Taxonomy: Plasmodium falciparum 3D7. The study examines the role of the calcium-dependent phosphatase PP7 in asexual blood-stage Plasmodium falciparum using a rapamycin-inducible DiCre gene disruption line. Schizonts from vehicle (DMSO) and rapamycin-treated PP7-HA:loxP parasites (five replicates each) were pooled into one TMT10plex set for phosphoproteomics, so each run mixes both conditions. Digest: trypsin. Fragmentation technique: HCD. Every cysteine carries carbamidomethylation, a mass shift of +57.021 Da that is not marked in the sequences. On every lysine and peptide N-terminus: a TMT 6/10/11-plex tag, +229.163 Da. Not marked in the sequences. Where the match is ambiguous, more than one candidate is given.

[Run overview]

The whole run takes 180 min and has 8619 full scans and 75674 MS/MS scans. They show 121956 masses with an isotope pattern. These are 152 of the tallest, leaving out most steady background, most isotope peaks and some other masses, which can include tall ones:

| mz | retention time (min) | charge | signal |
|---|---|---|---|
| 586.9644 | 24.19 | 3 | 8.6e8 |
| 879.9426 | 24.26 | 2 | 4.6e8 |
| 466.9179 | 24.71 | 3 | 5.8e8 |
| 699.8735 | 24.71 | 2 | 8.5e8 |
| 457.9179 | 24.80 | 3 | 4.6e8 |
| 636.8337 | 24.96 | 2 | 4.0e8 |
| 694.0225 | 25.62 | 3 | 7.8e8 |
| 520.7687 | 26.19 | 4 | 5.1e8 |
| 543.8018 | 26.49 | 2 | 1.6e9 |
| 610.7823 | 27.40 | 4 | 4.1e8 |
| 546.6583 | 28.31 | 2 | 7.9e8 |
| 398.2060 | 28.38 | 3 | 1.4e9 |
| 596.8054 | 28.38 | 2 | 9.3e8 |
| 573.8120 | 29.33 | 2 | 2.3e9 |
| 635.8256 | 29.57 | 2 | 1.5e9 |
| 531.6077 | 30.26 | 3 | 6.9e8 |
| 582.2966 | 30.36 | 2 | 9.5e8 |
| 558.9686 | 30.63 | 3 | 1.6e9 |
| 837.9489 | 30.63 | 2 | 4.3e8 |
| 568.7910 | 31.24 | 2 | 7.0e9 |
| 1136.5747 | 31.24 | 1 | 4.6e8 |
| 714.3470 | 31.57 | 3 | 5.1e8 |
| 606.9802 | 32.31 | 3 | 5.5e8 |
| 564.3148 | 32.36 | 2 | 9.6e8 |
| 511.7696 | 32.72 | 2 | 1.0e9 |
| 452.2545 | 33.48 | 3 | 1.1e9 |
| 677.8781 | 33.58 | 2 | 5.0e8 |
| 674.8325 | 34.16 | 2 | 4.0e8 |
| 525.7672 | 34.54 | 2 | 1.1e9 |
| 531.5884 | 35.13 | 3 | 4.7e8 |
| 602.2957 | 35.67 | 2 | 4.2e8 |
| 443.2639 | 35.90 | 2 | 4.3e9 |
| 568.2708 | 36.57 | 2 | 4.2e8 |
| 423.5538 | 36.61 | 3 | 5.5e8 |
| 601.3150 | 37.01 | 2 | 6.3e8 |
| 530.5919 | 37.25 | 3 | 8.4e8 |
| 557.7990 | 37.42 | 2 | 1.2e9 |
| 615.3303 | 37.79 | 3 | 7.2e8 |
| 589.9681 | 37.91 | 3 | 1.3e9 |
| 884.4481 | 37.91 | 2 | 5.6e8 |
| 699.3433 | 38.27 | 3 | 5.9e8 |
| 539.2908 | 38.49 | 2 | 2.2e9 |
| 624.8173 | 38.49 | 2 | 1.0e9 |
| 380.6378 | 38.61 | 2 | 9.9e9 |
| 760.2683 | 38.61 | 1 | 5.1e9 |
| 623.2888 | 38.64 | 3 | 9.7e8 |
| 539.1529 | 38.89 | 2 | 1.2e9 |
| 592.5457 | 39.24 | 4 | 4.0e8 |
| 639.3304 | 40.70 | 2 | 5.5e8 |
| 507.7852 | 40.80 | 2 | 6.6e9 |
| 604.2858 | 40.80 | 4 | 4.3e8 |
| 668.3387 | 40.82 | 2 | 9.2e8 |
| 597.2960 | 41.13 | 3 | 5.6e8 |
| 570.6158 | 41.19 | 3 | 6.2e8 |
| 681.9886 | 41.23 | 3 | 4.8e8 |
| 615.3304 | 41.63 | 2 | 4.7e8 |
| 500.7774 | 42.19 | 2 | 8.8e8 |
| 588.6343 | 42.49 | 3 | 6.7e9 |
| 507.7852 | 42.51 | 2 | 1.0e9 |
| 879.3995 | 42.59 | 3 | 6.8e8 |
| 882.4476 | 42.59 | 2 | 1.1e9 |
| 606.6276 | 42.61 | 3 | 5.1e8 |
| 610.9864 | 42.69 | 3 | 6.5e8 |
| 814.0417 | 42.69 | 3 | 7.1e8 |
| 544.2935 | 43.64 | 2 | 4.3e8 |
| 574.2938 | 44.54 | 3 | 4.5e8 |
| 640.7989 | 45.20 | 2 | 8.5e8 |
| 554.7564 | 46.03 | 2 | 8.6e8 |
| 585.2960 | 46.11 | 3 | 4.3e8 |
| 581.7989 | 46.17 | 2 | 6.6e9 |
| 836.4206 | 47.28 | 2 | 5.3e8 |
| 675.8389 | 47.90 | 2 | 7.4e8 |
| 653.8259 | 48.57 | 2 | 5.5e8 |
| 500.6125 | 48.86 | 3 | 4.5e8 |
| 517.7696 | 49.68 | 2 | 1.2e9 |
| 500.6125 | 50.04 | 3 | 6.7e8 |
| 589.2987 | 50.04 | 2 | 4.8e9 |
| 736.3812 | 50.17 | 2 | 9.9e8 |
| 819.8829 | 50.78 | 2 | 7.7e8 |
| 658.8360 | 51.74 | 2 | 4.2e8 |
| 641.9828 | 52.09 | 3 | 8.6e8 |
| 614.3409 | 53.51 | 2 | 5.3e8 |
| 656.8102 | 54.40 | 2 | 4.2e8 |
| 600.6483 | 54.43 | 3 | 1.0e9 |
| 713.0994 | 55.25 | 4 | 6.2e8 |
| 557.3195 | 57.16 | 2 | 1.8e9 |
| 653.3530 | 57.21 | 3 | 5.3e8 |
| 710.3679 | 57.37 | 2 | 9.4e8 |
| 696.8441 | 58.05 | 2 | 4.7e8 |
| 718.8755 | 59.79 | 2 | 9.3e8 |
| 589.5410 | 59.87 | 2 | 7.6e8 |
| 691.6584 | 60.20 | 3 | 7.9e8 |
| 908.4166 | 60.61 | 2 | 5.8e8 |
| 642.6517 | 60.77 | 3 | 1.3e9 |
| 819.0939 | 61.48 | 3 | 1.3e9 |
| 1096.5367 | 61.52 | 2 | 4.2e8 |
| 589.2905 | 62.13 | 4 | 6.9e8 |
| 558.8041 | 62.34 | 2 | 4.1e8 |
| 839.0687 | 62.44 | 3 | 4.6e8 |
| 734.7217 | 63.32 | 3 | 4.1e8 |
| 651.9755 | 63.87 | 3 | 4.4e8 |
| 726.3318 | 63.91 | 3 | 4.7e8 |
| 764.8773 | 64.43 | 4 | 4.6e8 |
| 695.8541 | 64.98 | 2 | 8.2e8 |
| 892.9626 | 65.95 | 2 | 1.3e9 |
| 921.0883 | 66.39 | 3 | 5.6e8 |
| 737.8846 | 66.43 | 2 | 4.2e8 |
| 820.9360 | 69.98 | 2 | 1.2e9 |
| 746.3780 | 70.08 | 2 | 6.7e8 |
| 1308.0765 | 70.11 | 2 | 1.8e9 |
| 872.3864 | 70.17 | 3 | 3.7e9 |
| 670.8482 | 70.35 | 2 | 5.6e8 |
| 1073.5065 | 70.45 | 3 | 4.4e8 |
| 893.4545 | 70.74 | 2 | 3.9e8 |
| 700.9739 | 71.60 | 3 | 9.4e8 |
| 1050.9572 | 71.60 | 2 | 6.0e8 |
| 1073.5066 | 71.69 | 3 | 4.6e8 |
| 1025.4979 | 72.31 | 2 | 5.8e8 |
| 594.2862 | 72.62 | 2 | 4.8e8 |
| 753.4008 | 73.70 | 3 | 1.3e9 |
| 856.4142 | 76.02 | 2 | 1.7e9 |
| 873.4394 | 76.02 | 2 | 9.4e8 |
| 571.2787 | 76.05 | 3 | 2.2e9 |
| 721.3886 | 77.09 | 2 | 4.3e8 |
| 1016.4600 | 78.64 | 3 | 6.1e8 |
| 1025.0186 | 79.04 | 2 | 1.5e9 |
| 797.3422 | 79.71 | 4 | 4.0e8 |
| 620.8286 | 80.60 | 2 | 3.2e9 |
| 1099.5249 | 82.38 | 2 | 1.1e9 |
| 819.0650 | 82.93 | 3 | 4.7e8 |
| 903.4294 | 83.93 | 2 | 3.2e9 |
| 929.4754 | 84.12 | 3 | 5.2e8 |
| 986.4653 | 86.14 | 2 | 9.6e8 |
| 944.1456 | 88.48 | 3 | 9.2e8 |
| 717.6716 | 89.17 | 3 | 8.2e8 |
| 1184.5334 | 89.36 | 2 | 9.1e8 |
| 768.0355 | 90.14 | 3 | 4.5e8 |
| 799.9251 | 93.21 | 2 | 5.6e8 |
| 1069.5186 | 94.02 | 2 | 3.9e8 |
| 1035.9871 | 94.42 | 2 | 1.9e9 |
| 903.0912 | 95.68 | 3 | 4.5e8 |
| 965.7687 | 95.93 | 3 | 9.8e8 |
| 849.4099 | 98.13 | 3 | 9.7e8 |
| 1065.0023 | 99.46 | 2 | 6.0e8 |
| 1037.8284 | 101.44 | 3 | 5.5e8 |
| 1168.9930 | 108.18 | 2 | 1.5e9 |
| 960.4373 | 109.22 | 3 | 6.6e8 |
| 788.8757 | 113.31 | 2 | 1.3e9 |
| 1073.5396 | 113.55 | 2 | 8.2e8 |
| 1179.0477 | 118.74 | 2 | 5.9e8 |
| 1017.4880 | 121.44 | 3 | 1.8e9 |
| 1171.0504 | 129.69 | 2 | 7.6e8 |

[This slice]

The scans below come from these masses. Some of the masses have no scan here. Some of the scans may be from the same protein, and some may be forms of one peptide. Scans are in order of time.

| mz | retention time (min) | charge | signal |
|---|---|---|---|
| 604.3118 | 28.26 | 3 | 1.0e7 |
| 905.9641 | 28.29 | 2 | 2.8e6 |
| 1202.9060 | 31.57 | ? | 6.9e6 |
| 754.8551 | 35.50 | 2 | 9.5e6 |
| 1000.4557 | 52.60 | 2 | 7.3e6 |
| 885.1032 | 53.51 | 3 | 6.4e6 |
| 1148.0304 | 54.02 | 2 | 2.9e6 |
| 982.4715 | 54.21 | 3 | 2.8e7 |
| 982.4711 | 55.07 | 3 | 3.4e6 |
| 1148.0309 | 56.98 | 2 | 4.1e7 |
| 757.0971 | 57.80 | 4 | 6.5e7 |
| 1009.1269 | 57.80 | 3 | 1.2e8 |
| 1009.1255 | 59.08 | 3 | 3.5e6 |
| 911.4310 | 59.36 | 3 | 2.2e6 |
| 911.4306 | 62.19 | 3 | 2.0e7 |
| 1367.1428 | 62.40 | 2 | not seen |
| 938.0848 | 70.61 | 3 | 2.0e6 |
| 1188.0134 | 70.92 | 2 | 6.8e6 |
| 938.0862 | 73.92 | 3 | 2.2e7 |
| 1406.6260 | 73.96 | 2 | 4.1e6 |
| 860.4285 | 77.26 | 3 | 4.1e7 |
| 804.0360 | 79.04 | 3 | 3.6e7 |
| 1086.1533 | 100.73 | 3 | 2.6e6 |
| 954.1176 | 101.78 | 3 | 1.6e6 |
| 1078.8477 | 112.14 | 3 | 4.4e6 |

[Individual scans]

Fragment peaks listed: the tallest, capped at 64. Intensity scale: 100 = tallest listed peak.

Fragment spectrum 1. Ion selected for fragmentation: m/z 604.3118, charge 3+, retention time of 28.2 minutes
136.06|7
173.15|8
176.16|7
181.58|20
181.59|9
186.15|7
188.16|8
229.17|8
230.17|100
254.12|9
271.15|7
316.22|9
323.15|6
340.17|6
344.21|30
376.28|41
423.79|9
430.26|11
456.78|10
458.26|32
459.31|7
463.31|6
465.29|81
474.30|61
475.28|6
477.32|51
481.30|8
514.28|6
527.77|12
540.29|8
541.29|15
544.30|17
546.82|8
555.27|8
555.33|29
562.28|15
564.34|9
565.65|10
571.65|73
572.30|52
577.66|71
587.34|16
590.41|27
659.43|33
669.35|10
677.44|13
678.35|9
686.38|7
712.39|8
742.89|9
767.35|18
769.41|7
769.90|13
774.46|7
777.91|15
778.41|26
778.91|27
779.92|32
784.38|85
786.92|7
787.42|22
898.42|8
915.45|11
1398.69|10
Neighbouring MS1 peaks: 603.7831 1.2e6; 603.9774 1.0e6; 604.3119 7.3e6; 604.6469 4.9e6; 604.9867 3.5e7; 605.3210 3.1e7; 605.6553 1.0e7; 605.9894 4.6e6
Ions assigned: 376.28 [y1]; 477.32 [y2]; 590.41 [y3]; 514.28 [y6++]; 344.21 [b1]; 458.26 [b2]; 572.30 [b3]; 669.35 [b4]; 784.38 [b5]; 898.42 [b6]; 527.77 [b7++]; 459.31 [y2-H2O]; 659.43 [y4-H3PO4]; 465.29 [y6-H3PO4++]; 555.27 [b3-NH3]; 767.35 [b5-NH3]; 562.28 [b8-H3PO4++]; 316.22 [a1]; 430.26 [a2]; 544.30 [a3]; 571.65 [precursor-H3PO4+++]; 271.15 [internal-NR]; 230.17 [intact tag]
Proposed peptide: NNNPDNRS[Phospho]ITK
Confidence: 99%
Source protein: Tetratricopeptide repeat protein, putative (PF3D7_0921600, Q8I2T7)

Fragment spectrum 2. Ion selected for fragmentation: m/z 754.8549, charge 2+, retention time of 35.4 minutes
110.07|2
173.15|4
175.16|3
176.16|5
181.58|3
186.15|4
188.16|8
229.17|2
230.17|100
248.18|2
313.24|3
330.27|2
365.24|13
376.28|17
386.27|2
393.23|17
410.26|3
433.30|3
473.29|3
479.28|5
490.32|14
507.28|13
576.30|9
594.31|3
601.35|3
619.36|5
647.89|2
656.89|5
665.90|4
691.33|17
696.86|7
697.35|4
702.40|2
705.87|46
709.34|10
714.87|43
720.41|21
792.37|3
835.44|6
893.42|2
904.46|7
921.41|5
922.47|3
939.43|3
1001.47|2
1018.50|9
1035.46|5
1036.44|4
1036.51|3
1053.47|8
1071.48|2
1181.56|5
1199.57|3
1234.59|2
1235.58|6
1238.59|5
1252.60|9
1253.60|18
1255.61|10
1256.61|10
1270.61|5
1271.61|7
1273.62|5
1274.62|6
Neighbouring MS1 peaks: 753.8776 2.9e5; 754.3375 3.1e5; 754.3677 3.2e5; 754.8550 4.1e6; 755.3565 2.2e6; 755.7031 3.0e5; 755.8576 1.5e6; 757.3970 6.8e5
Ions assigned: 376.28 [y1]; 490.32 [y2]; 619.36 [y3]; 720.41 [y4]; 835.44 [y5]; 393.23 [b1]; 507.28 [b2]; 473.29 [y2-NH3]; 601.35 [y3-H2O]; 702.40 [y4-H2O]; 904.46 [y6-H3PO4]; 1018.50 [y7-H3PO4]; 576.30 [b3-H3PO4]; 691.33 [b4-H3PO4]; 792.37 [b5-H3PO4]; 921.41 [b6-H3PO4]; 1035.46 [b7-H3PO4]; 365.24 [a1]; 479.28 [a2]; 705.87 [precursor-H3PO4++]; 230.17 [intact tag]
Proposed peptide: YNS[Phospho]DTENK
Confidence: 95%
Source protein: Tetratricopeptide repeat protein, putative (PF3D7_0921600, Q8I2T7)

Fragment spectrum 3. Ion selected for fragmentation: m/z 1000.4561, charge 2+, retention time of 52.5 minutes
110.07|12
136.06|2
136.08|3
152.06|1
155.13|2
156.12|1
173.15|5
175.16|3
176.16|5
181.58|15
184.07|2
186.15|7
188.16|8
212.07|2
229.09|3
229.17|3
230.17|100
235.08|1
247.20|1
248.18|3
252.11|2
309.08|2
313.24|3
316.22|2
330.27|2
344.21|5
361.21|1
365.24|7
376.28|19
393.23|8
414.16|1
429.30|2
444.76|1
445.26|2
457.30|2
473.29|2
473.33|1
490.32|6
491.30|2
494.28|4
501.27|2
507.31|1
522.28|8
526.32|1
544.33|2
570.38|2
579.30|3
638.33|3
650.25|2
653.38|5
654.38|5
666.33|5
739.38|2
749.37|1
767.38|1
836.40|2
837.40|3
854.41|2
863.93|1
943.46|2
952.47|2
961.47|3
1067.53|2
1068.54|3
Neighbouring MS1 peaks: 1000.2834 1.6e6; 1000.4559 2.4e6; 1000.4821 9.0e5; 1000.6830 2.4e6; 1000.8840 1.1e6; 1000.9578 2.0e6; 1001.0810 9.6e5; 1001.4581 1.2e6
Ions assigned: 376.28 [y1]; 490.32 [y2]; 653.38 [y3]; 393.23 [b1]; 522.28 [b2]; 579.30 [b3]; 666.33 [b4]; 767.38 [b5]; 854.41 [b6]; 473.29 [y2-NH3]; 749.37 [b5-H2O]; 836.40 [b6-H2O]; 365.24 [a1]; 494.28 [a2]; 638.33 [a4]; 739.38 [a5]; 136.08 [imm Y]; 230.17 [intact tag]
Proposed peptide: YEGSTSPS[Phospho]NDYNK
Confidence: 65%
Other candidates: YEGSTS[Phospho]PSNDYNK (30%)
The site of the modification is ambiguous.
Source protein: Protein kinase 1 (PF3D7_0821100, C0H4W5)

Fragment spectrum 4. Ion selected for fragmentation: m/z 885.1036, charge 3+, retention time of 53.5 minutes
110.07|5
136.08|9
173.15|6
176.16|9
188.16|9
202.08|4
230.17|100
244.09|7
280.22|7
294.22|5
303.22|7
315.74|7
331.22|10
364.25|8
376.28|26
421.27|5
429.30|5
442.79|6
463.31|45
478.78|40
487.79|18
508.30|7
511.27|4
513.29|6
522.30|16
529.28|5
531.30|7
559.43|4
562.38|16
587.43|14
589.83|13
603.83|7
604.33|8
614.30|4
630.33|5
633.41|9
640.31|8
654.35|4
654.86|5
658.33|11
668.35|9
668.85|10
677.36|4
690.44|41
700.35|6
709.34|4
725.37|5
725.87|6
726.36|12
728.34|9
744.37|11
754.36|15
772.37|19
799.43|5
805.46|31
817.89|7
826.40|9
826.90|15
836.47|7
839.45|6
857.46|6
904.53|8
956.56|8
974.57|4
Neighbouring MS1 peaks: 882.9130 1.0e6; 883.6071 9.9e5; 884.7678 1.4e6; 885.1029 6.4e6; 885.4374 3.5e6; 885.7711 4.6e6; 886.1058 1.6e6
Ions assigned: 376.28 [y1]; 463.31 [y2]; 562.38 [y3]; 633.41 [y4]; 690.44 [y5]; 805.46 [y6]; 904.53 [y7]; 587.43 [b1]; 294.22 [b1++]; 974.57 [b5]; 487.79 [b5++]; 531.30 [b6++]; 677.36 [b8++]; 364.25 [b3-H2O++]; 421.27 [b4-H2O++]; 956.56 [b5-H2O]; 478.78 [b5-H2O++]; 522.30 [b6-H2O++]; 603.83 [b7-H2O++]; 668.35 [b8-H2O++]; 725.37 [b9-H2O++]; 826.40 [b11-H3PO4++]; 559.43 [a1]; 202.08 [internal-SN]; 244.09 [internal-EN]; 136.08 [imm Y]; 230.17 [intact tag]; 604.33 [b7-H2O++ M+1]; 668.85 [b8-H2O++ M+1]; 725.87 [b9-H2O++ M+1]; 826.90 [b11-H3PO4++ M+1]
Proposed peptide: KASNDSYENS[Phospho]DVN[Deamidated]GAVSK
Confidence: 90%
Source protein: DnaJ protein, putative (PF3D7_0823800, Q8IB72)

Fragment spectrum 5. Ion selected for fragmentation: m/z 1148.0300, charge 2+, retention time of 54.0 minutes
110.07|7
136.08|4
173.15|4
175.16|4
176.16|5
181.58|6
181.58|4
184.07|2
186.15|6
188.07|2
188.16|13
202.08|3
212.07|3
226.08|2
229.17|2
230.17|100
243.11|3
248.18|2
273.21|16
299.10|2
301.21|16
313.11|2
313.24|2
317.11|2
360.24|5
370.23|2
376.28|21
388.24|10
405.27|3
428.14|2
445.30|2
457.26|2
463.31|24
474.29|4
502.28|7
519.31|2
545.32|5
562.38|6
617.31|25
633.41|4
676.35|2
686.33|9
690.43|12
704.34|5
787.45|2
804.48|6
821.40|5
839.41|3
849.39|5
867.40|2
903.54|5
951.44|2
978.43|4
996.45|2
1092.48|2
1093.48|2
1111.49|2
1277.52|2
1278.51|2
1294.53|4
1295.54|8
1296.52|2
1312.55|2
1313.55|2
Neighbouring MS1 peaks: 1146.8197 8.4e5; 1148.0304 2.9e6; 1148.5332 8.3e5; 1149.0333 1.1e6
Compared with scan 4, this peptide measures about 358.24 Da lighter. The peaks in common include that scan's y1, y2, y3, y4 and y5.
Ions assigned: 376.28 [y1]; 463.31 [y2]; 562.38 [y3]; 633.41 [y4]; 690.43 [y5]; 804.48 [y6]; 903.54 [y7]; 301.21 [b1]; 388.24 [b2]; 502.28 [b3]; 617.31 [b4]; 704.34 [b5]; 867.40 [b6]; 996.45 [b7]; 445.30 [y2-H2O]; 787.45 [y6-NH3]; 370.23 [b2-H2O]; 686.33 [b5-H2O]; 849.39 [b6-H2O]; 978.43 [b7-H2O]; 1092.48 [b8-H2O]; 1294.53 [b10-H3PO4]; 273.21 [a1]; 360.24 [a2]; 474.29 [a3]; 676.35 [a5]; 839.41 [a6]; 184.07 [internal-SN-H2O]; 202.08 [internal-SN]; 243.11 [internal-NGA]; 299.10 [internal-SND-H2O]; 317.11 [internal-SND]; 136.08 [imm Y]; 230.17 [intact tag]; 1093.48 [b8-H2O M+1]
Proposed peptide: ASNDSYENS[Phospho]DVNGAVSK
Confidence: 98%
Source protein: DnaJ protein, putative (PF3D7_0823800, Q8IB72)

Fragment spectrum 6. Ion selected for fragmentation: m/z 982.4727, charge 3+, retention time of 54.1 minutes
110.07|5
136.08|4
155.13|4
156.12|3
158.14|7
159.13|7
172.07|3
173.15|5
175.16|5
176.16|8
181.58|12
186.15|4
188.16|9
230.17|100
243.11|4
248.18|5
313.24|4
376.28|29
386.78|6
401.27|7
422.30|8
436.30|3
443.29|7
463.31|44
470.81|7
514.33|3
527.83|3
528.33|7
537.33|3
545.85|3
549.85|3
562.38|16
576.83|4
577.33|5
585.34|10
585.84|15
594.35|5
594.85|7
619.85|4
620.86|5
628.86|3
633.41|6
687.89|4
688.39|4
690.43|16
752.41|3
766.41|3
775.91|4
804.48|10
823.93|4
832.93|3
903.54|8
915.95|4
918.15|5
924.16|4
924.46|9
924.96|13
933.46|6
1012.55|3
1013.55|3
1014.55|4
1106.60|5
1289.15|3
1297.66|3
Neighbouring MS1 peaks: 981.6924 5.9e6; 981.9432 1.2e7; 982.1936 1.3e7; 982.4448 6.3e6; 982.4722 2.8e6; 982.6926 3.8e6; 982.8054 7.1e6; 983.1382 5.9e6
Ions assigned: 376.28 [y1]; 463.31 [y2]; 562.38 [y3]; 633.41 [y4]; 690.43 [y5]; 804.48 [y6]; 903.54 [y7]; 443.29 [b2]; 436.30 [b4++]; 470.81 [b5-H3PO4++]; 527.83 [b6-H3PO4++]; 585.34 [b7-H3PO4++]; 628.86 [b8-H3PO4++]; 243.11 [internal-NGA]; 752.41 [internal-RKAS[Phospho]]; 136.08 [imm Y]; 230.17 [intact tag]
Proposed peptide: GRKAS[Phospho]NDSY[Phospho]ENSDVNGAVSK
Confidence: 50%
Other candidates: GRKAS[Phospho]NDSYENS[Phospho]DVNGAVSK (45%)
The site of the modification is ambiguous.
Source protein: DnaJ protein, putative (PF3D7_0823800, Q8IB72)

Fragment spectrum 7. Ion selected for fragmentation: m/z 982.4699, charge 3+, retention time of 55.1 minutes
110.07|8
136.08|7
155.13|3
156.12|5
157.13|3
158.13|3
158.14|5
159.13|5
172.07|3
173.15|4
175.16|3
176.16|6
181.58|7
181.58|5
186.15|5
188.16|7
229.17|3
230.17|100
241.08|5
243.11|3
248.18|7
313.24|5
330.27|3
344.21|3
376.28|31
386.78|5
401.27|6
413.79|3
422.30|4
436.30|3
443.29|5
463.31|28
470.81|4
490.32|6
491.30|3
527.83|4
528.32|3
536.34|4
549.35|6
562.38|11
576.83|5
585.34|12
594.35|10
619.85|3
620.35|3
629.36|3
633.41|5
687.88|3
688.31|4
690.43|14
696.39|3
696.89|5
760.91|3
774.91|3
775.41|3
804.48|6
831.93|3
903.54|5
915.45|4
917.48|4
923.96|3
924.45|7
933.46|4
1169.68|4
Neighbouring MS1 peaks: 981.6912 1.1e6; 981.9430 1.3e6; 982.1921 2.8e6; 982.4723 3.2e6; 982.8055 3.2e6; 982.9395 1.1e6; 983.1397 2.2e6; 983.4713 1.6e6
Against scan 5, this peptide measures about 650.34 Da heavier. Shared peaks include that scan's y1, y2, y3, y4, y5, y6 and y7.
Ions assigned: 376.28 [y1]; 463.31 [y2]; 562.38 [y3]; 633.41 [y4]; 690.43 [y5]; 804.48 [y6]; 903.54 [y7]; 443.29 [b2]; 436.30 [b4++]; 470.81 [b5-H3PO4++]; 527.83 [b6-H3PO4++]; 1169.68 [b7-H3PO4]; 585.34 [b7-H3PO4++]; 774.91 [b10-H3PO4++]; 831.93 [b11-H3PO4++]; 243.11 [internal-NGA]; 136.08 [imm Y]; 230.17 [intact tag]; 775.41 [b10-H3PO4++ M+1]
Proposed peptide: GRKAS[Phospho]NDSYENS[Phospho]DVNGAVSK
Confidence: 95%
Source protein: DnaJ protein, putative (PF3D7_0823800, Q8IB72)

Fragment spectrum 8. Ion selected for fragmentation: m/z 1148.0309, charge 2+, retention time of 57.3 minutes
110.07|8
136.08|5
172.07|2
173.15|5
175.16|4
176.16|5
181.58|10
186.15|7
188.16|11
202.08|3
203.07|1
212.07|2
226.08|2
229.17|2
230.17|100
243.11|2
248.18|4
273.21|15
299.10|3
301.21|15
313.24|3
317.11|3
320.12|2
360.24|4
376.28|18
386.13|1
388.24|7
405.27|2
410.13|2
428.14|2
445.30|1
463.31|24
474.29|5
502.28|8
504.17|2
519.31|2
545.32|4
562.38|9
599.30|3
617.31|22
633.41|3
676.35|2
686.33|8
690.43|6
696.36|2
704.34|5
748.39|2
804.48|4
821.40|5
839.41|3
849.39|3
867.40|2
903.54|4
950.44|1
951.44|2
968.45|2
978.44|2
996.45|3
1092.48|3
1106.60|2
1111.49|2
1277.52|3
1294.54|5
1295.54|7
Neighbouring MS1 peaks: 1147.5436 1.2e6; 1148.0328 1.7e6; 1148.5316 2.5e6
Same precursor as scan 5, but 3 min later. Recurring here: scan 5's b7, y1, y2, y3, y4, y5, y6 and y7.
Ions assigned: 376.28 [y1]; 463.31 [y2]; 562.38 [y3]; 633.41 [y4]; 690.43 [y5]; 804.48 [y6]; 903.54 [y7]; 301.21 [b1]; 388.24 [b2]; 502.28 [b3]; 617.31 [b4]; 704.34 [b5]; 867.40 [b6]; 996.45 [b7]; 445.30 [y2-H2O]; 599.30 [b4-H2O]; 686.33 [b5-H2O]; 849.39 [b6-H2O]; 978.44 [b7-H2O]; 1092.48 [b8-H2O]; 1294.54 [b10-H3PO4]; 273.21 [a1]; 360.24 [a2]; 474.29 [a3]; 676.35 [a5]; 839.41 [a6]; 968.45 [a7]; 172.07 [internal-NG]; 202.08 [internal-SN]; 203.07 [internal-DS]; 243.11 [internal-NGA]; 299.10 [internal-SND-H2O]; 317.11 [internal-SND]; 136.08 [imm Y]; 230.17 [intact tag]; 1295.54 [b10-H3PO4 M+1]
Proposed peptide: ASNDSYENS[Phospho]DVNGAVSK
Confidence: 99%
Source protein: DnaJ protein, putative (PF3D7_0823800, Q8IB72)

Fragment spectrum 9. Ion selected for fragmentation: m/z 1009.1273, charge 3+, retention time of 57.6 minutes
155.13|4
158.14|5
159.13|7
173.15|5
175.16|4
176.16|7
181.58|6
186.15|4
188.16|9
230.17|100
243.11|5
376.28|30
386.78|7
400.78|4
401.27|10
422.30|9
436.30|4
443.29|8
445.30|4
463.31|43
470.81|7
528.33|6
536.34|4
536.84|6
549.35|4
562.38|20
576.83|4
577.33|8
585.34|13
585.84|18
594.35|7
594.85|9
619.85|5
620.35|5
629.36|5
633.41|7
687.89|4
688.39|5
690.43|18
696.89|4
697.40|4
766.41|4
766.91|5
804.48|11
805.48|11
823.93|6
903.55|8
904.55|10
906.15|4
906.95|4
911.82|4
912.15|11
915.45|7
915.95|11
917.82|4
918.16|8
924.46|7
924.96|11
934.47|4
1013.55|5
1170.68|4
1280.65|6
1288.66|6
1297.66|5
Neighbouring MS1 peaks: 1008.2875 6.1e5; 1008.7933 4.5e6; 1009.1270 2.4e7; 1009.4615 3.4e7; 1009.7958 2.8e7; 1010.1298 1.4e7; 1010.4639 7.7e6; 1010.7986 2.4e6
Ions assigned: 376.28 [y1]; 463.31 [y2]; 562.38 [y3]; 633.41 [y4]; 690.43 [y5]; 804.48 [y6]; 903.55 [y7]; 443.29 [b2]; 400.78 [b3++]; 436.30 [b4++]; 445.30 [y2-H2O]; 470.81 [b5-H3PO4++]; 585.34 [b7-H3PO4++]; 243.11 [internal-NGA]; 230.17 [intact tag]; 585.84 [b7-H3PO4++ M+1]; 805.48 [y6 M+1]
Proposed peptide: GRKAS[Phospho]NDSY[Phospho]ENS[Phospho]DVNGAVSK
Confidence: 35%
Other candidates: GRKAS[Phospho]NDS[Phospho]YENS[Phospho]DVNGAVSK (30%); GRKAS[Phospho]NDS[Phospho]Y[Phospho]ENSDVNGAVSK (25%); GRKASNDS[Phospho]Y[Phospho]ENS[Phospho]DVNGAVSK (5%)
The site of the modification is ambiguous.
Source protein: DnaJ protein, putative (PF3D7_0823800, Q8IB72)

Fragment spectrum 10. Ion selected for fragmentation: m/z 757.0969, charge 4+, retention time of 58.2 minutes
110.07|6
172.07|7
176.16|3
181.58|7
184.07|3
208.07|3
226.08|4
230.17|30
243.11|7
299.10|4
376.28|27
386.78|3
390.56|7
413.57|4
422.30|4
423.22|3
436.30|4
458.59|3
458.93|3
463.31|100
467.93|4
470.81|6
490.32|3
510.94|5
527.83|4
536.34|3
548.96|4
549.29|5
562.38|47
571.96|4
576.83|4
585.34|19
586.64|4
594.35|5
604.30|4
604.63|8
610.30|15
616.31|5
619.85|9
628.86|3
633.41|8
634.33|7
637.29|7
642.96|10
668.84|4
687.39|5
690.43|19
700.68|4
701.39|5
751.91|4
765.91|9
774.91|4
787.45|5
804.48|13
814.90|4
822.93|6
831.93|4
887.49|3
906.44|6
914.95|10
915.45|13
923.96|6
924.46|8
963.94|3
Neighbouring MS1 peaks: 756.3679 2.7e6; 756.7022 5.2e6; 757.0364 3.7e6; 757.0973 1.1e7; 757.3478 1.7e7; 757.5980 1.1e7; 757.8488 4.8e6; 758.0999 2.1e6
Against scan 7, this peptide measures about 79.97 Da heavier. The peaks in common include scan 7's b4++, y1, y2, y3, y4, y5 and y6.
Ions assigned: 376.28 [y1]; 463.31 [y2]; 562.38 [y3]; 633.41 [y4]; 690.43 [y5]; 804.48 [y6]; 436.30 [b4++]; 634.33 [b7++]; 423.22 [b7+++]; 787.45 [y6-NH3]; 470.81 [b5-H3PO4++]; 527.83 [b6-H3PO4++]; 585.34 [b7-H3PO4++]; 668.84 [b8-H3PO4++]; 814.90 [b10-H3PO4++]; 172.07 [internal-NG]; 243.11 [internal-NGA]; 230.17 [intact tag]
Proposed peptide: GRKAS[Phospho]NDS[Phospho]YENS[Phospho]DVNGAVSK
Confidence: 75%
Other candidates: GRKAS[Phospho]NDSY[Phospho]ENS[Phospho]DVNGAVSK (20%)
The site of the modification is ambiguous.
Source protein: DnaJ protein, putative (PF3D7_0823800, Q8IB72)

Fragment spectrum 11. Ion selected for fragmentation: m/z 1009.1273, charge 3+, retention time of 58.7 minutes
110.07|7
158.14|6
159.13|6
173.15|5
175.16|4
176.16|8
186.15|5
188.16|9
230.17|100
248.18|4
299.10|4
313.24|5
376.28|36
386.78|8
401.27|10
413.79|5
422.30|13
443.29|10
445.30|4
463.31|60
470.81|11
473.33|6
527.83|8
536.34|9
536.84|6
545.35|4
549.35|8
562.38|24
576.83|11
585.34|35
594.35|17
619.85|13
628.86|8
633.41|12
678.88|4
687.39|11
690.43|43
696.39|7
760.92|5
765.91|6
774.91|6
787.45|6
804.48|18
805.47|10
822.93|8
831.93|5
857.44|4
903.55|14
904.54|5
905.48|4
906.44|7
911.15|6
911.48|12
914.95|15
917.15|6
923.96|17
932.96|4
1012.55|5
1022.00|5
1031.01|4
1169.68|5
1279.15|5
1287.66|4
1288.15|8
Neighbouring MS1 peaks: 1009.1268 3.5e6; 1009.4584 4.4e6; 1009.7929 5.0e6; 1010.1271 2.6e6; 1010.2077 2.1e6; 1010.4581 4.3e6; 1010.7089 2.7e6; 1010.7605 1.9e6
Compared with scan 7, the neutral mass is about 79.97 Da heavier. Recurring here: that scan's b2, y1, y2, y3, y4, y5, y6 and y7.
Ions assigned: 376.28 [y1]; 463.31 [y2]; 562.38 [y3]; 633.41 [y4]; 690.43 [y5]; 804.48 [y6]; 903.55 [y7]; 443.29 [b2]; 445.30 [y2-H2O]; 545.35 [y3-NH3]; 787.45 [y6-NH3]; 470.81 [b5-H3PO4++]; 527.83 [b6-H3PO4++]; 1169.68 [b7-H3PO4]; 585.34 [b7-H3PO4++]; 628.86 [b8-H3PO4++]; 230.17 [intact tag]
Proposed peptide: GRKAS[Phospho]NDSY[Phospho]ENS[Phospho]DVNGAVSK
Confidence: 80%
Other candidates: GRKAS[Phospho]NDS[Phospho]Y[Phospho]ENSDVNGAVSK (5%); GRKAS[Phospho]NDS[Phospho]YENS[Phospho]DVNGAVSK (5%)
The site of the modification is ambiguous.
Source protein: DnaJ protein, putative (PF3D7_0823800, Q8IB72)

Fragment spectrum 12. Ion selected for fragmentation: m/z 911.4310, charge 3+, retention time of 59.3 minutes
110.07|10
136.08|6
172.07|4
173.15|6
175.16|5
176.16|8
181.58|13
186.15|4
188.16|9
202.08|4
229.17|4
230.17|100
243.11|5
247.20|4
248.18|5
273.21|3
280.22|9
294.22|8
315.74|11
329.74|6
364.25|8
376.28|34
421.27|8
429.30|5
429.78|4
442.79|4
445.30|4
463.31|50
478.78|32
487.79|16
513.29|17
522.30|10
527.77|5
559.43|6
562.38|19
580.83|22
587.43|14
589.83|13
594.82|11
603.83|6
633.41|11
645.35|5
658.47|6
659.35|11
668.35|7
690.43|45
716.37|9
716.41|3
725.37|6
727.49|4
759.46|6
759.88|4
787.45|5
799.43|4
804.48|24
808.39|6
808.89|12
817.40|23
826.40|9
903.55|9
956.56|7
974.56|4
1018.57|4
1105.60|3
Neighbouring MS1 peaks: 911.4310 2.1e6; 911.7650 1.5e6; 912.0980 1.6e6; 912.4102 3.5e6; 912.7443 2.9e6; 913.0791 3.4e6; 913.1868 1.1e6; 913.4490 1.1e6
Compared with scan 4, this peptide measures about 78.98 Da heavier. The peaks in common include that scan's b1, b1++, y1, y2, y3, y4 and y5.
Ions assigned: 376.28 [y1]; 463.31 [y2]; 562.38 [y3]; 633.41 [y4]; 690.43 [y5]; 804.48 [y6]; 903.55 [y7]; 1018.57 [y8]; 587.43 [b1]; 294.22 [b1++]; 658.47 [b2]; 329.74 [b2++]; 527.77 [b5++]; 445.30 [y2-H2O]; 787.45 [y6-NH3]; 727.49 [b3-H3PO4]; 364.25 [b3-H3PO4++]; 421.27 [b4-H3PO4++]; 956.56 [b5-H3PO4]; 478.78 [b5-H3PO4++]; 522.30 [b6-H3PO4++]; 603.83 [b7-H3PO4++]; 668.35 [b8-H3PO4++]; 725.37 [b9-H3PO4++]; 559.43 [a1]; 172.07 [internal-NG]; 243.11 [internal-NGA]; 136.08 [imm Y]; 230.17 [intact tag]
Proposed peptide: KAS[Phospho]NDSYENS[Phospho]DVNGAVSK
Confidence: 99%
Source protein: DnaJ protein, putative (PF3D7_0823800, Q8IB72)

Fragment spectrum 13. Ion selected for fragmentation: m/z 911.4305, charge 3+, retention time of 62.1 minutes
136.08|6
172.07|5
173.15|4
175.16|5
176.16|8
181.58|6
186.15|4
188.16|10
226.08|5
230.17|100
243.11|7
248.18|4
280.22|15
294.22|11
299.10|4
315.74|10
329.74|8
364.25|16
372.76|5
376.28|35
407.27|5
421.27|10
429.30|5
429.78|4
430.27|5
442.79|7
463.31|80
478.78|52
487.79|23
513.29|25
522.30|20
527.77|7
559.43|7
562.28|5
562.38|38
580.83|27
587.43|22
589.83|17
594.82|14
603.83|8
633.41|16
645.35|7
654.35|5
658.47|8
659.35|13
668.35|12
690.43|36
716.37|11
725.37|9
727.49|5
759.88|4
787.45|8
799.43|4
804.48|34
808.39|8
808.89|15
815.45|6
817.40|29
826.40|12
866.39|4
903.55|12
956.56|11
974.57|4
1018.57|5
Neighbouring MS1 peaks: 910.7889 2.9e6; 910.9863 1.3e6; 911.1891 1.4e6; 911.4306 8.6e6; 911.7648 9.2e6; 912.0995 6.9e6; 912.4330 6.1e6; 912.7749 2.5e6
Same precursor as scan 12, but 3 min later. Shared peaks include that scan's y1, y2, y3, y4, y5, y6, y7 and y8.
Ions assigned: 376.28 [y1]; 463.31 [y2]; 562.38 [y3]; 633.41 [y4]; 690.43 [y5]; 804.48 [y6]; 903.55 [y7]; 1018.57 [y8]; 587.43 [b1]; 294.22 [b1++]; 658.47 [b2]; 329.74 [b2++]; 527.77 [b5++]; 787.45 [y6-NH3]; 727.49 [b3-H3PO4]; 364.25 [b3-H3PO4++]; 421.27 [b4-H3PO4++]; 956.56 [b5-H3PO4]; 478.78 [b5-H3PO4++]; 522.30 [b6-H3PO4++]; 562.28 [b6-H2O++]; 603.83 [b7-H3PO4++]; 668.35 [b8-H3PO4++]; 725.37 [b9-H3PO4++]; 866.39 [b11-H3PO4++]; 559.43 [a1]; 172.07 [internal-NG]; 243.11 [internal-NGA]; 136.08 [imm Y]; 230.17 [intact tag]
Proposed peptide: KAS[Phospho]NDSYENS[Phospho]DVNGAVSK
Confidence: 95%
Source protein: DnaJ protein, putative (PF3D7_0823800, Q8IB72)

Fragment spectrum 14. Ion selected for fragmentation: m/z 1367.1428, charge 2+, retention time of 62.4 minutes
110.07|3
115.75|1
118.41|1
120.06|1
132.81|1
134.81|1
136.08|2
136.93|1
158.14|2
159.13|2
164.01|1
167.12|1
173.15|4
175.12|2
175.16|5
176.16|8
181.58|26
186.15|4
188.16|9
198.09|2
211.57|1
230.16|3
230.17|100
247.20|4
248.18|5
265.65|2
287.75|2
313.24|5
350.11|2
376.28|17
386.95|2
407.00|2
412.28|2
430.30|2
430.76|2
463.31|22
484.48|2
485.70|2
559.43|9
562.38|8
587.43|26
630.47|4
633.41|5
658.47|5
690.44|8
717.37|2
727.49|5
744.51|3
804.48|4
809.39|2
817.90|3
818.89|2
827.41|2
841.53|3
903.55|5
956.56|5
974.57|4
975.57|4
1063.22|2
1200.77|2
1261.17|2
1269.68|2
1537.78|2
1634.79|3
Ions assigned: 376.28 [y1]; 463.31 [y2]; 562.38 [y3]; 633.41 [y4]; 690.44 [y5]; 804.48 [y6]; 903.55 [y7]; 587.43 [b1]; 658.47 [b2]; 727.49 [b3-H3PO4]; 841.53 [b4-H3PO4]; 956.56 [b5-H3PO4]; 559.43 [a1]; 630.47 [a2]; 136.08 [imm Y]; 230.17 [intact tag]
Proposed peptide: KAS[Phospho]NDSYENS[Phospho]DVNGAVSK isolated at M+1
Confidence: 20%
Other candidates: KAS[Phospho]NDSY[Phospho]ENSDVNGAVSK isolated at M+1 (15%); KASNDS[Phospho]YENS[Phospho]DVNGAVSK isolated at M+1 (15%); KASNDSY[Phospho]ENS[Phospho]DVNGAVSK isolated at M+1 (15%); something unlisted (35%)
The site of the modification is ambiguous.
Source protein: DnaJ protein, putative (PF3D7_0823800, Q8IB72), if the peptide is right

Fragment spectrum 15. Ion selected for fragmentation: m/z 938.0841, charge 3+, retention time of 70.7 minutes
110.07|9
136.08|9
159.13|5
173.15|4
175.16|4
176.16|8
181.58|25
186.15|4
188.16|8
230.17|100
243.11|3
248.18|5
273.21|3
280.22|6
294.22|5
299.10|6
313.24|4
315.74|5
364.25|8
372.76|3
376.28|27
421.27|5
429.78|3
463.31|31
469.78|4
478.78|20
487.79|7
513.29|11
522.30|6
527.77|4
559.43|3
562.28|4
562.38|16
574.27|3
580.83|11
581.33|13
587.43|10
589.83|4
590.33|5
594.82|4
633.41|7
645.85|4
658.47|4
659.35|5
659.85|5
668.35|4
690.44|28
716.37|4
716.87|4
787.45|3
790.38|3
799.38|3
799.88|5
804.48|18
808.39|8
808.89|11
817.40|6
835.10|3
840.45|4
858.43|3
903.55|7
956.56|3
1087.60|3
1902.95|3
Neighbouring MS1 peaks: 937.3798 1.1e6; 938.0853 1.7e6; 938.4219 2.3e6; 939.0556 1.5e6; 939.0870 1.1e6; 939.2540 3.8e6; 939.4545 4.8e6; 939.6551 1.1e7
Ions assigned: 376.28 [y1]; 463.31 [y2]; 562.38 [y3]; 633.41 [y4]; 690.44 [y5]; 804.48 [y6]; 903.55 [y7]; 587.43 [b1]; 294.22 [b1++]; 658.47 [b2]; 527.77 [b5++]; 787.45 [y6-NH3]; 1087.60 [y9-H3PO4]; 364.25 [b3-H3PO4++]; 421.27 [b4-H3PO4++]; 956.56 [b5-H3PO4]; 478.78 [b5-H3PO4++]; 522.30 [b6-H3PO4++]; 562.28 [b6-H2O++]; 559.43 [a1]; 243.11 [internal-NGA]; 136.08 [imm Y]; 230.17 [intact tag]
Proposed peptide: KAS[Phospho]NDSY[Phospho]ENS[Phospho]DVNGAVSK
Confidence: 45%
Other candidates: KAS[Phospho]NDS[Phospho]YENS[Phospho]DVNGAVSK (45%); KAS[Phospho]NDS[Phospho]Y[Phospho]ENSDVNGAVSK (10%)
The site of the modification is ambiguous.
Source protein: DnaJ protein, putative (PF3D7_0823800, Q8IB72)

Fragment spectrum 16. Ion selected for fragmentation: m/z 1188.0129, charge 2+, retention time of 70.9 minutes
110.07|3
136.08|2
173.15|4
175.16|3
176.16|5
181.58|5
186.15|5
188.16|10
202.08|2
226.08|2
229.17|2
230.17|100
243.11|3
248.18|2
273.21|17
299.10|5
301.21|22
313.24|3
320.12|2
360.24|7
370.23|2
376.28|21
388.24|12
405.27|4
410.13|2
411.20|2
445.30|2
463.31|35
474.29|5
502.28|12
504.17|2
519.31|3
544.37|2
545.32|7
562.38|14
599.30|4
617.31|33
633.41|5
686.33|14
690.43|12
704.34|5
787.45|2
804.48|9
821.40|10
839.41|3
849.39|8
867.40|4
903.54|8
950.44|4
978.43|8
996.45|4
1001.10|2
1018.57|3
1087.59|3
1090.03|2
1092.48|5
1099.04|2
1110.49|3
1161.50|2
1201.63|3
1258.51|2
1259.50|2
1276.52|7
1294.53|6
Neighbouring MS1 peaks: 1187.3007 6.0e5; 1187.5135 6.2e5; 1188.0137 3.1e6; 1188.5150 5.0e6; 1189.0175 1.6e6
Relative to scan 8, the neutral mass is about 79.96 Da heavier. The peaks in common include scan 8's b4, y1, y2, y3, y4, y5, y6 and y7.
Ions assigned: 376.28 [y1]; 463.31 [y2]; 562.38 [y3]; 633.41 [y4]; 690.43 [y5]; 804.48 [y6]; 903.54 [y7]; 1018.57 [y8]; 301.21 [b1]; 388.24 [b2]; 502.28 [b3]; 617.31 [b4]; 445.30 [y2-H2O]; 544.37 [y3-H2O]; 787.45 [y6-NH3]; 1087.59 [y9-H3PO4]; 1201.63 [y10-H3PO4]; 370.23 [b2-H2O]; 599.30 [b4-H2O]; 686.33 [b5-H3PO4]; 849.39 [b6-H3PO4]; 978.43 [b7-H3PO4]; 1092.48 [b8-H3PO4]; 273.21 [a1]; 360.24 [a2]; 474.29 [a3]; 202.08 [internal-SN]; 243.11 [internal-NGA]; 136.08 [imm Y]; 230.17 [intact tag]
Proposed peptide: ASNDS[Phospho]YENS[Phospho]DVNGAVSK
Confidence: 99%
Source protein: DnaJ protein, putative (PF3D7_0823800, Q8IB72)

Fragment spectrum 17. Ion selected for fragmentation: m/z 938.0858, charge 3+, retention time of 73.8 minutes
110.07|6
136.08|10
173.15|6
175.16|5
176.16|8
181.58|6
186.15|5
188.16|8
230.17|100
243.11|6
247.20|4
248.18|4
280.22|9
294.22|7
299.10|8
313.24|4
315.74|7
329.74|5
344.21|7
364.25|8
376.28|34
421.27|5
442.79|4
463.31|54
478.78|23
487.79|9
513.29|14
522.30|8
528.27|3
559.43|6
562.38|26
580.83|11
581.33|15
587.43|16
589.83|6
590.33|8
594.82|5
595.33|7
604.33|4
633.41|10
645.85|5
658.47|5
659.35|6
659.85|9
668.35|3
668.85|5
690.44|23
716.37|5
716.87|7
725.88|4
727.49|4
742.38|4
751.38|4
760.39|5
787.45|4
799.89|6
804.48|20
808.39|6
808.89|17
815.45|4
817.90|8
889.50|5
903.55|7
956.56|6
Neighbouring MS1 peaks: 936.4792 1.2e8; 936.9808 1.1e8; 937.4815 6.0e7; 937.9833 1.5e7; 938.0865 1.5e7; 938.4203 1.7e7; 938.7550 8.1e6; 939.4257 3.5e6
Relative to scan 12, this peptide measures about 79.96 Da heavier. Recurring here: scan 12's b2++, y1, y2, y3, y4, y5, y6 and y7.
Ions assigned: 376.28 [y1]; 463.31 [y2]; 562.38 [y3]; 633.41 [y4]; 690.44 [y5]; 804.48 [y6]; 903.55 [y7]; 587.43 [b1]; 294.22 [b1++]; 658.47 [b2]; 329.74 [b2++]; 787.45 [y6-NH3]; 727.49 [b3-H3PO4]; 364.25 [b3-H3PO4++]; 421.27 [b4-H3PO4++]; 956.56 [b5-H3PO4]; 478.78 [b5-H3PO4++]; 522.30 [b6-H3PO4++]; 559.43 [a1]; 243.11 [internal-NGA]; 136.08 [imm Y]; 230.17 [intact tag]
Proposed peptide: KAS[Phospho]NDSY[Phospho]ENS[Phospho]DVNGAVSK
Confidence: 85%
Other candidates: KAS[Phospho]NDS[Phospho]YENS[Phospho]DVNGAVSK (5%); KAS[Phospho]NDS[Phospho]Y[Phospho]ENSDVNGAVSK (5%)
The site of the modification is ambiguous.
Source protein: DnaJ protein, putative (PF3D7_0823800, Q8IB72)

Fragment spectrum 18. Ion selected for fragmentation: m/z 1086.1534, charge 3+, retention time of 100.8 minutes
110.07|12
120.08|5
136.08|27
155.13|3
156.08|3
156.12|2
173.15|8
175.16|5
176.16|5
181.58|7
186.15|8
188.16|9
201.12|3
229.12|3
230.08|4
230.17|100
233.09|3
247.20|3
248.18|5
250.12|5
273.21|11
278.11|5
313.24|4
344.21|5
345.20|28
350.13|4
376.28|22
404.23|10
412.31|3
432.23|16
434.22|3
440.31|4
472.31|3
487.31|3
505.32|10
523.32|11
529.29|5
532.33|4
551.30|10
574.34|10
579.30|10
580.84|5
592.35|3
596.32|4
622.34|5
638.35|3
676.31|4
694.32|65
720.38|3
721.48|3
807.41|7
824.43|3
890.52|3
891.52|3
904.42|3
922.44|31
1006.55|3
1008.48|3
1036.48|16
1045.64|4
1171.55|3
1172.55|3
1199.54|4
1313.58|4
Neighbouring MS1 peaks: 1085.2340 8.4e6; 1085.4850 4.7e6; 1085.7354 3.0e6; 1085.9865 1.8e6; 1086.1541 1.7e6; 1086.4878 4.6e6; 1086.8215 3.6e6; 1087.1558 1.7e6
Ions assigned: 376.28 [y1]; 505.32 [y2]; 345.20 [b1]; 432.23 [b2]; 579.30 [b3]; 694.32 [b4]; 807.41 [b5]; 922.44 [b6]; 1036.48 [b7]; 1199.54 [b8]; 1313.58 [b9]; 487.31 [y2-H2O]; 574.34 [y3-H3PO4]; 1045.64 [y5-H3PO4]; 523.32 [y5-H3PO4++]; 580.84 [y6-H3PO4++]; 638.35 [y7-H3PO4++]; 676.31 [b4-H2O]; 904.42 [b6-H2O]; 404.23 [a2]; 551.30 [a3]; 1008.48 [a7]; 1171.55 [a8]; 201.12 [internal-DL-CO]; 229.12 [internal-DL]; 230.08 [internal-DN]; 250.12 [internal-NY-CO]; 278.11 [internal-NY]; 350.13 [internal-SFD]; 472.31 [internal-NK]; 120.08 [imm F]; 136.08 [imm Y]; 230.17 [intact tag]; 1172.55 [a8 M+1]
Proposed peptide: DSFDLDNYNYEDYDDNKS[Phospho]EK
Confidence: 98%
Source protein: Protein kinase 1 (PF3D7_0821100, C0H4W5)

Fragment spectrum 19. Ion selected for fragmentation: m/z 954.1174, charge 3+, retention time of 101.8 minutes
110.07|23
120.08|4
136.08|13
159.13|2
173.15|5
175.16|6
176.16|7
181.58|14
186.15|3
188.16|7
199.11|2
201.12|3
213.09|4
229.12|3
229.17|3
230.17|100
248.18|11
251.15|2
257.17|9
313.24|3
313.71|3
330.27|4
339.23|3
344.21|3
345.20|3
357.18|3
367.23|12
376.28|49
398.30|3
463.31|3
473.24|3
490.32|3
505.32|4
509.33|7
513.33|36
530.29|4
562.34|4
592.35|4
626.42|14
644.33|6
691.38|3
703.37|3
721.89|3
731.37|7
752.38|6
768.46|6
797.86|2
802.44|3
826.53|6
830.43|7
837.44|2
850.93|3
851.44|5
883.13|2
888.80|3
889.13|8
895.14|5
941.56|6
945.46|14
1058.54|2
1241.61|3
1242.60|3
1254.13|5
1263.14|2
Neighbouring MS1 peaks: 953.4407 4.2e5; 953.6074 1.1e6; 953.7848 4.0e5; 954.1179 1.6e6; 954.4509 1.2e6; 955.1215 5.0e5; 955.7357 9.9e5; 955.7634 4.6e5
Ions assigned: 376.28 [y1]; 513.33 [y2]; 257.17 [y2++]; 626.42 [y3]; 313.71 [y3++]; 826.53 [y5]; 941.56 [y6]; 367.23 [b1]; 530.29 [b2]; 644.33 [b3]; 731.37 [b4]; 830.43 [b5]; 945.46 [b6]; 473.24 [b6++]; 1058.54 [b7]; 752.38 [y11-H2O++]; 357.18 [b4-H2O++]; 1241.61 [b9-H3PO4]; 339.23 [a1]; 703.37 [a4]; 802.44 [a5]; 201.12 [internal-SI]; 229.12 [internal-DI]; 251.15 [internal-IH]; 110.07 [imm H]; 136.08 [imm Y]; 230.17 [intact tag]
Proposed peptide: HYNSVDIS[Phospho]NEGS[Phospho]NLDSIIHK
Confidence: 99%
Source protein: Tetratricopeptide repeat protein, putative (PF3D7_0921600, Q8I2T7)

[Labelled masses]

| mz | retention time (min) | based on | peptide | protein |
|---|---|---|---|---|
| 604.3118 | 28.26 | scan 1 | NNNPDNRS[Phospho]ITK | Tetratricopeptide repeat protein, putative (Q8I2T7) |
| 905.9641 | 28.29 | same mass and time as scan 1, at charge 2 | NNNPDNRS[Phospho]ITK | Tetratricopeptide repeat protein, putative (Q8I2T7) |
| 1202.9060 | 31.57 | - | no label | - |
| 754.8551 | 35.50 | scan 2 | YNS[Phospho]DTENK | Tetratricopeptide repeat protein, putative (Q8I2T7) |
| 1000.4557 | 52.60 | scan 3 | YEGSTSPS[Phospho]NDYNK (site uncertain) | Protein kinase 1 (C0H4W5) |
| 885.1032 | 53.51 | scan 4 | KASNDSYENS[Phospho]DVN[Deamidated]GAVSK | DnaJ protein, putative (Q8IB72) |
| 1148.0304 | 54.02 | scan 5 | ASNDSYENS[Phospho]DVNGAVSK | DnaJ protein, putative (Q8IB72) |
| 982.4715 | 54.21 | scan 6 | GRKAS[Phospho]NDSY[Phospho]ENSDVNGAVSK (site uncertain) | DnaJ protein, putative (Q8IB72) |
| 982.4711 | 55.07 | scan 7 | GRKAS[Phospho]NDSYENS[Phospho]DVNGAVSK | DnaJ protein, putative (Q8IB72) |
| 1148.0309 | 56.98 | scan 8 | ASNDSYENS[Phospho]DVNGAVSK | DnaJ protein, putative (Q8IB72) |
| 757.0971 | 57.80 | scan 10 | GRKAS[Phospho]NDS[Phospho]YENS[Phospho]DVNGAVSK (site uncertain) | DnaJ protein, putative (Q8IB72) |
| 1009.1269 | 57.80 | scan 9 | GRKAS[Phospho]NDSY[Phospho]ENS[Phospho]DVNGAVSK (site uncertain) | DnaJ protein, putative (Q8IB72) |
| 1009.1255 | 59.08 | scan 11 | GRKAS[Phospho]NDSY[Phospho]ENS[Phospho]DVNGAVSK (site uncertain) | DnaJ protein, putative (Q8IB72) |
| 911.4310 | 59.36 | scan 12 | KAS[Phospho]NDSYENS[Phospho]DVNGAVSK | DnaJ protein, putative (Q8IB72) |
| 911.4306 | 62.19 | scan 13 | KAS[Phospho]NDSYENS[Phospho]DVNGAVSK | DnaJ protein, putative (Q8IB72) |
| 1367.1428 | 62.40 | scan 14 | KAS[Phospho]NDSYENS[Phospho]DVNGAVSK isolated at M+1 (only a guess) | DnaJ protein, putative (Q8IB72), if the peptide is right |
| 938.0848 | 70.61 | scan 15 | KAS[Phospho]NDSY[Phospho]ENS[Phospho]DVNGAVSK (site uncertain) | DnaJ protein, putative (Q8IB72) |
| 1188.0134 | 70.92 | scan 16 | ASNDS[Phospho]YENS[Phospho]DVNGAVSK | DnaJ protein, putative (Q8IB72) |
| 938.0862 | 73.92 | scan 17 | KAS[Phospho]NDSY[Phospho]ENS[Phospho]DVNGAVSK (site uncertain) | DnaJ protein, putative (Q8IB72) |
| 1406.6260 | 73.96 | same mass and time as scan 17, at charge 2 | KAS[Phospho]NDSY[Phospho]ENS[Phospho]DVNGAVSK (site uncertain) | DnaJ protein, putative (Q8IB72) |
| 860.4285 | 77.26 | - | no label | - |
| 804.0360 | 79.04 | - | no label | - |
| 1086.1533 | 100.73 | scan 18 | DSFDLDNYNYEDYDDNKS[Phospho]EK | Protein kinase 1 (C0H4W5) |
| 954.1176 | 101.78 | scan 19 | HYNSVDIS[Phospho]NEGS[Phospho]NLDSIIHK | Tetratricopeptide repeat protein, putative (Q8I2T7) |
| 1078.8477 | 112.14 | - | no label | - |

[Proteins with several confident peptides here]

- Scans 1, 2 and 19: 3 peptides of Tetratricopeptide repeat protein, putative (PF3D7_0921600, Q8I2T7). These scans cover residues 127-134, 292-302 and 500-519 of its 1650 residues.
- Scans 3 and 18: 2 peptides of Protein kinase 1 (PF3D7_0821100, C0H4W5). These scans cover residues 135-154 and 544-556 of its 918 residues.
- Scans 4, 5, 6, 7, 8, 9, 10, 11, 12, 13, 15, 16 and 17: 3 peptides of DnaJ protein, putative (PF3D7_0823800, Q8IB72). These scans cover residues 2-21 of its 655 residues. Scan 14 may belong here too.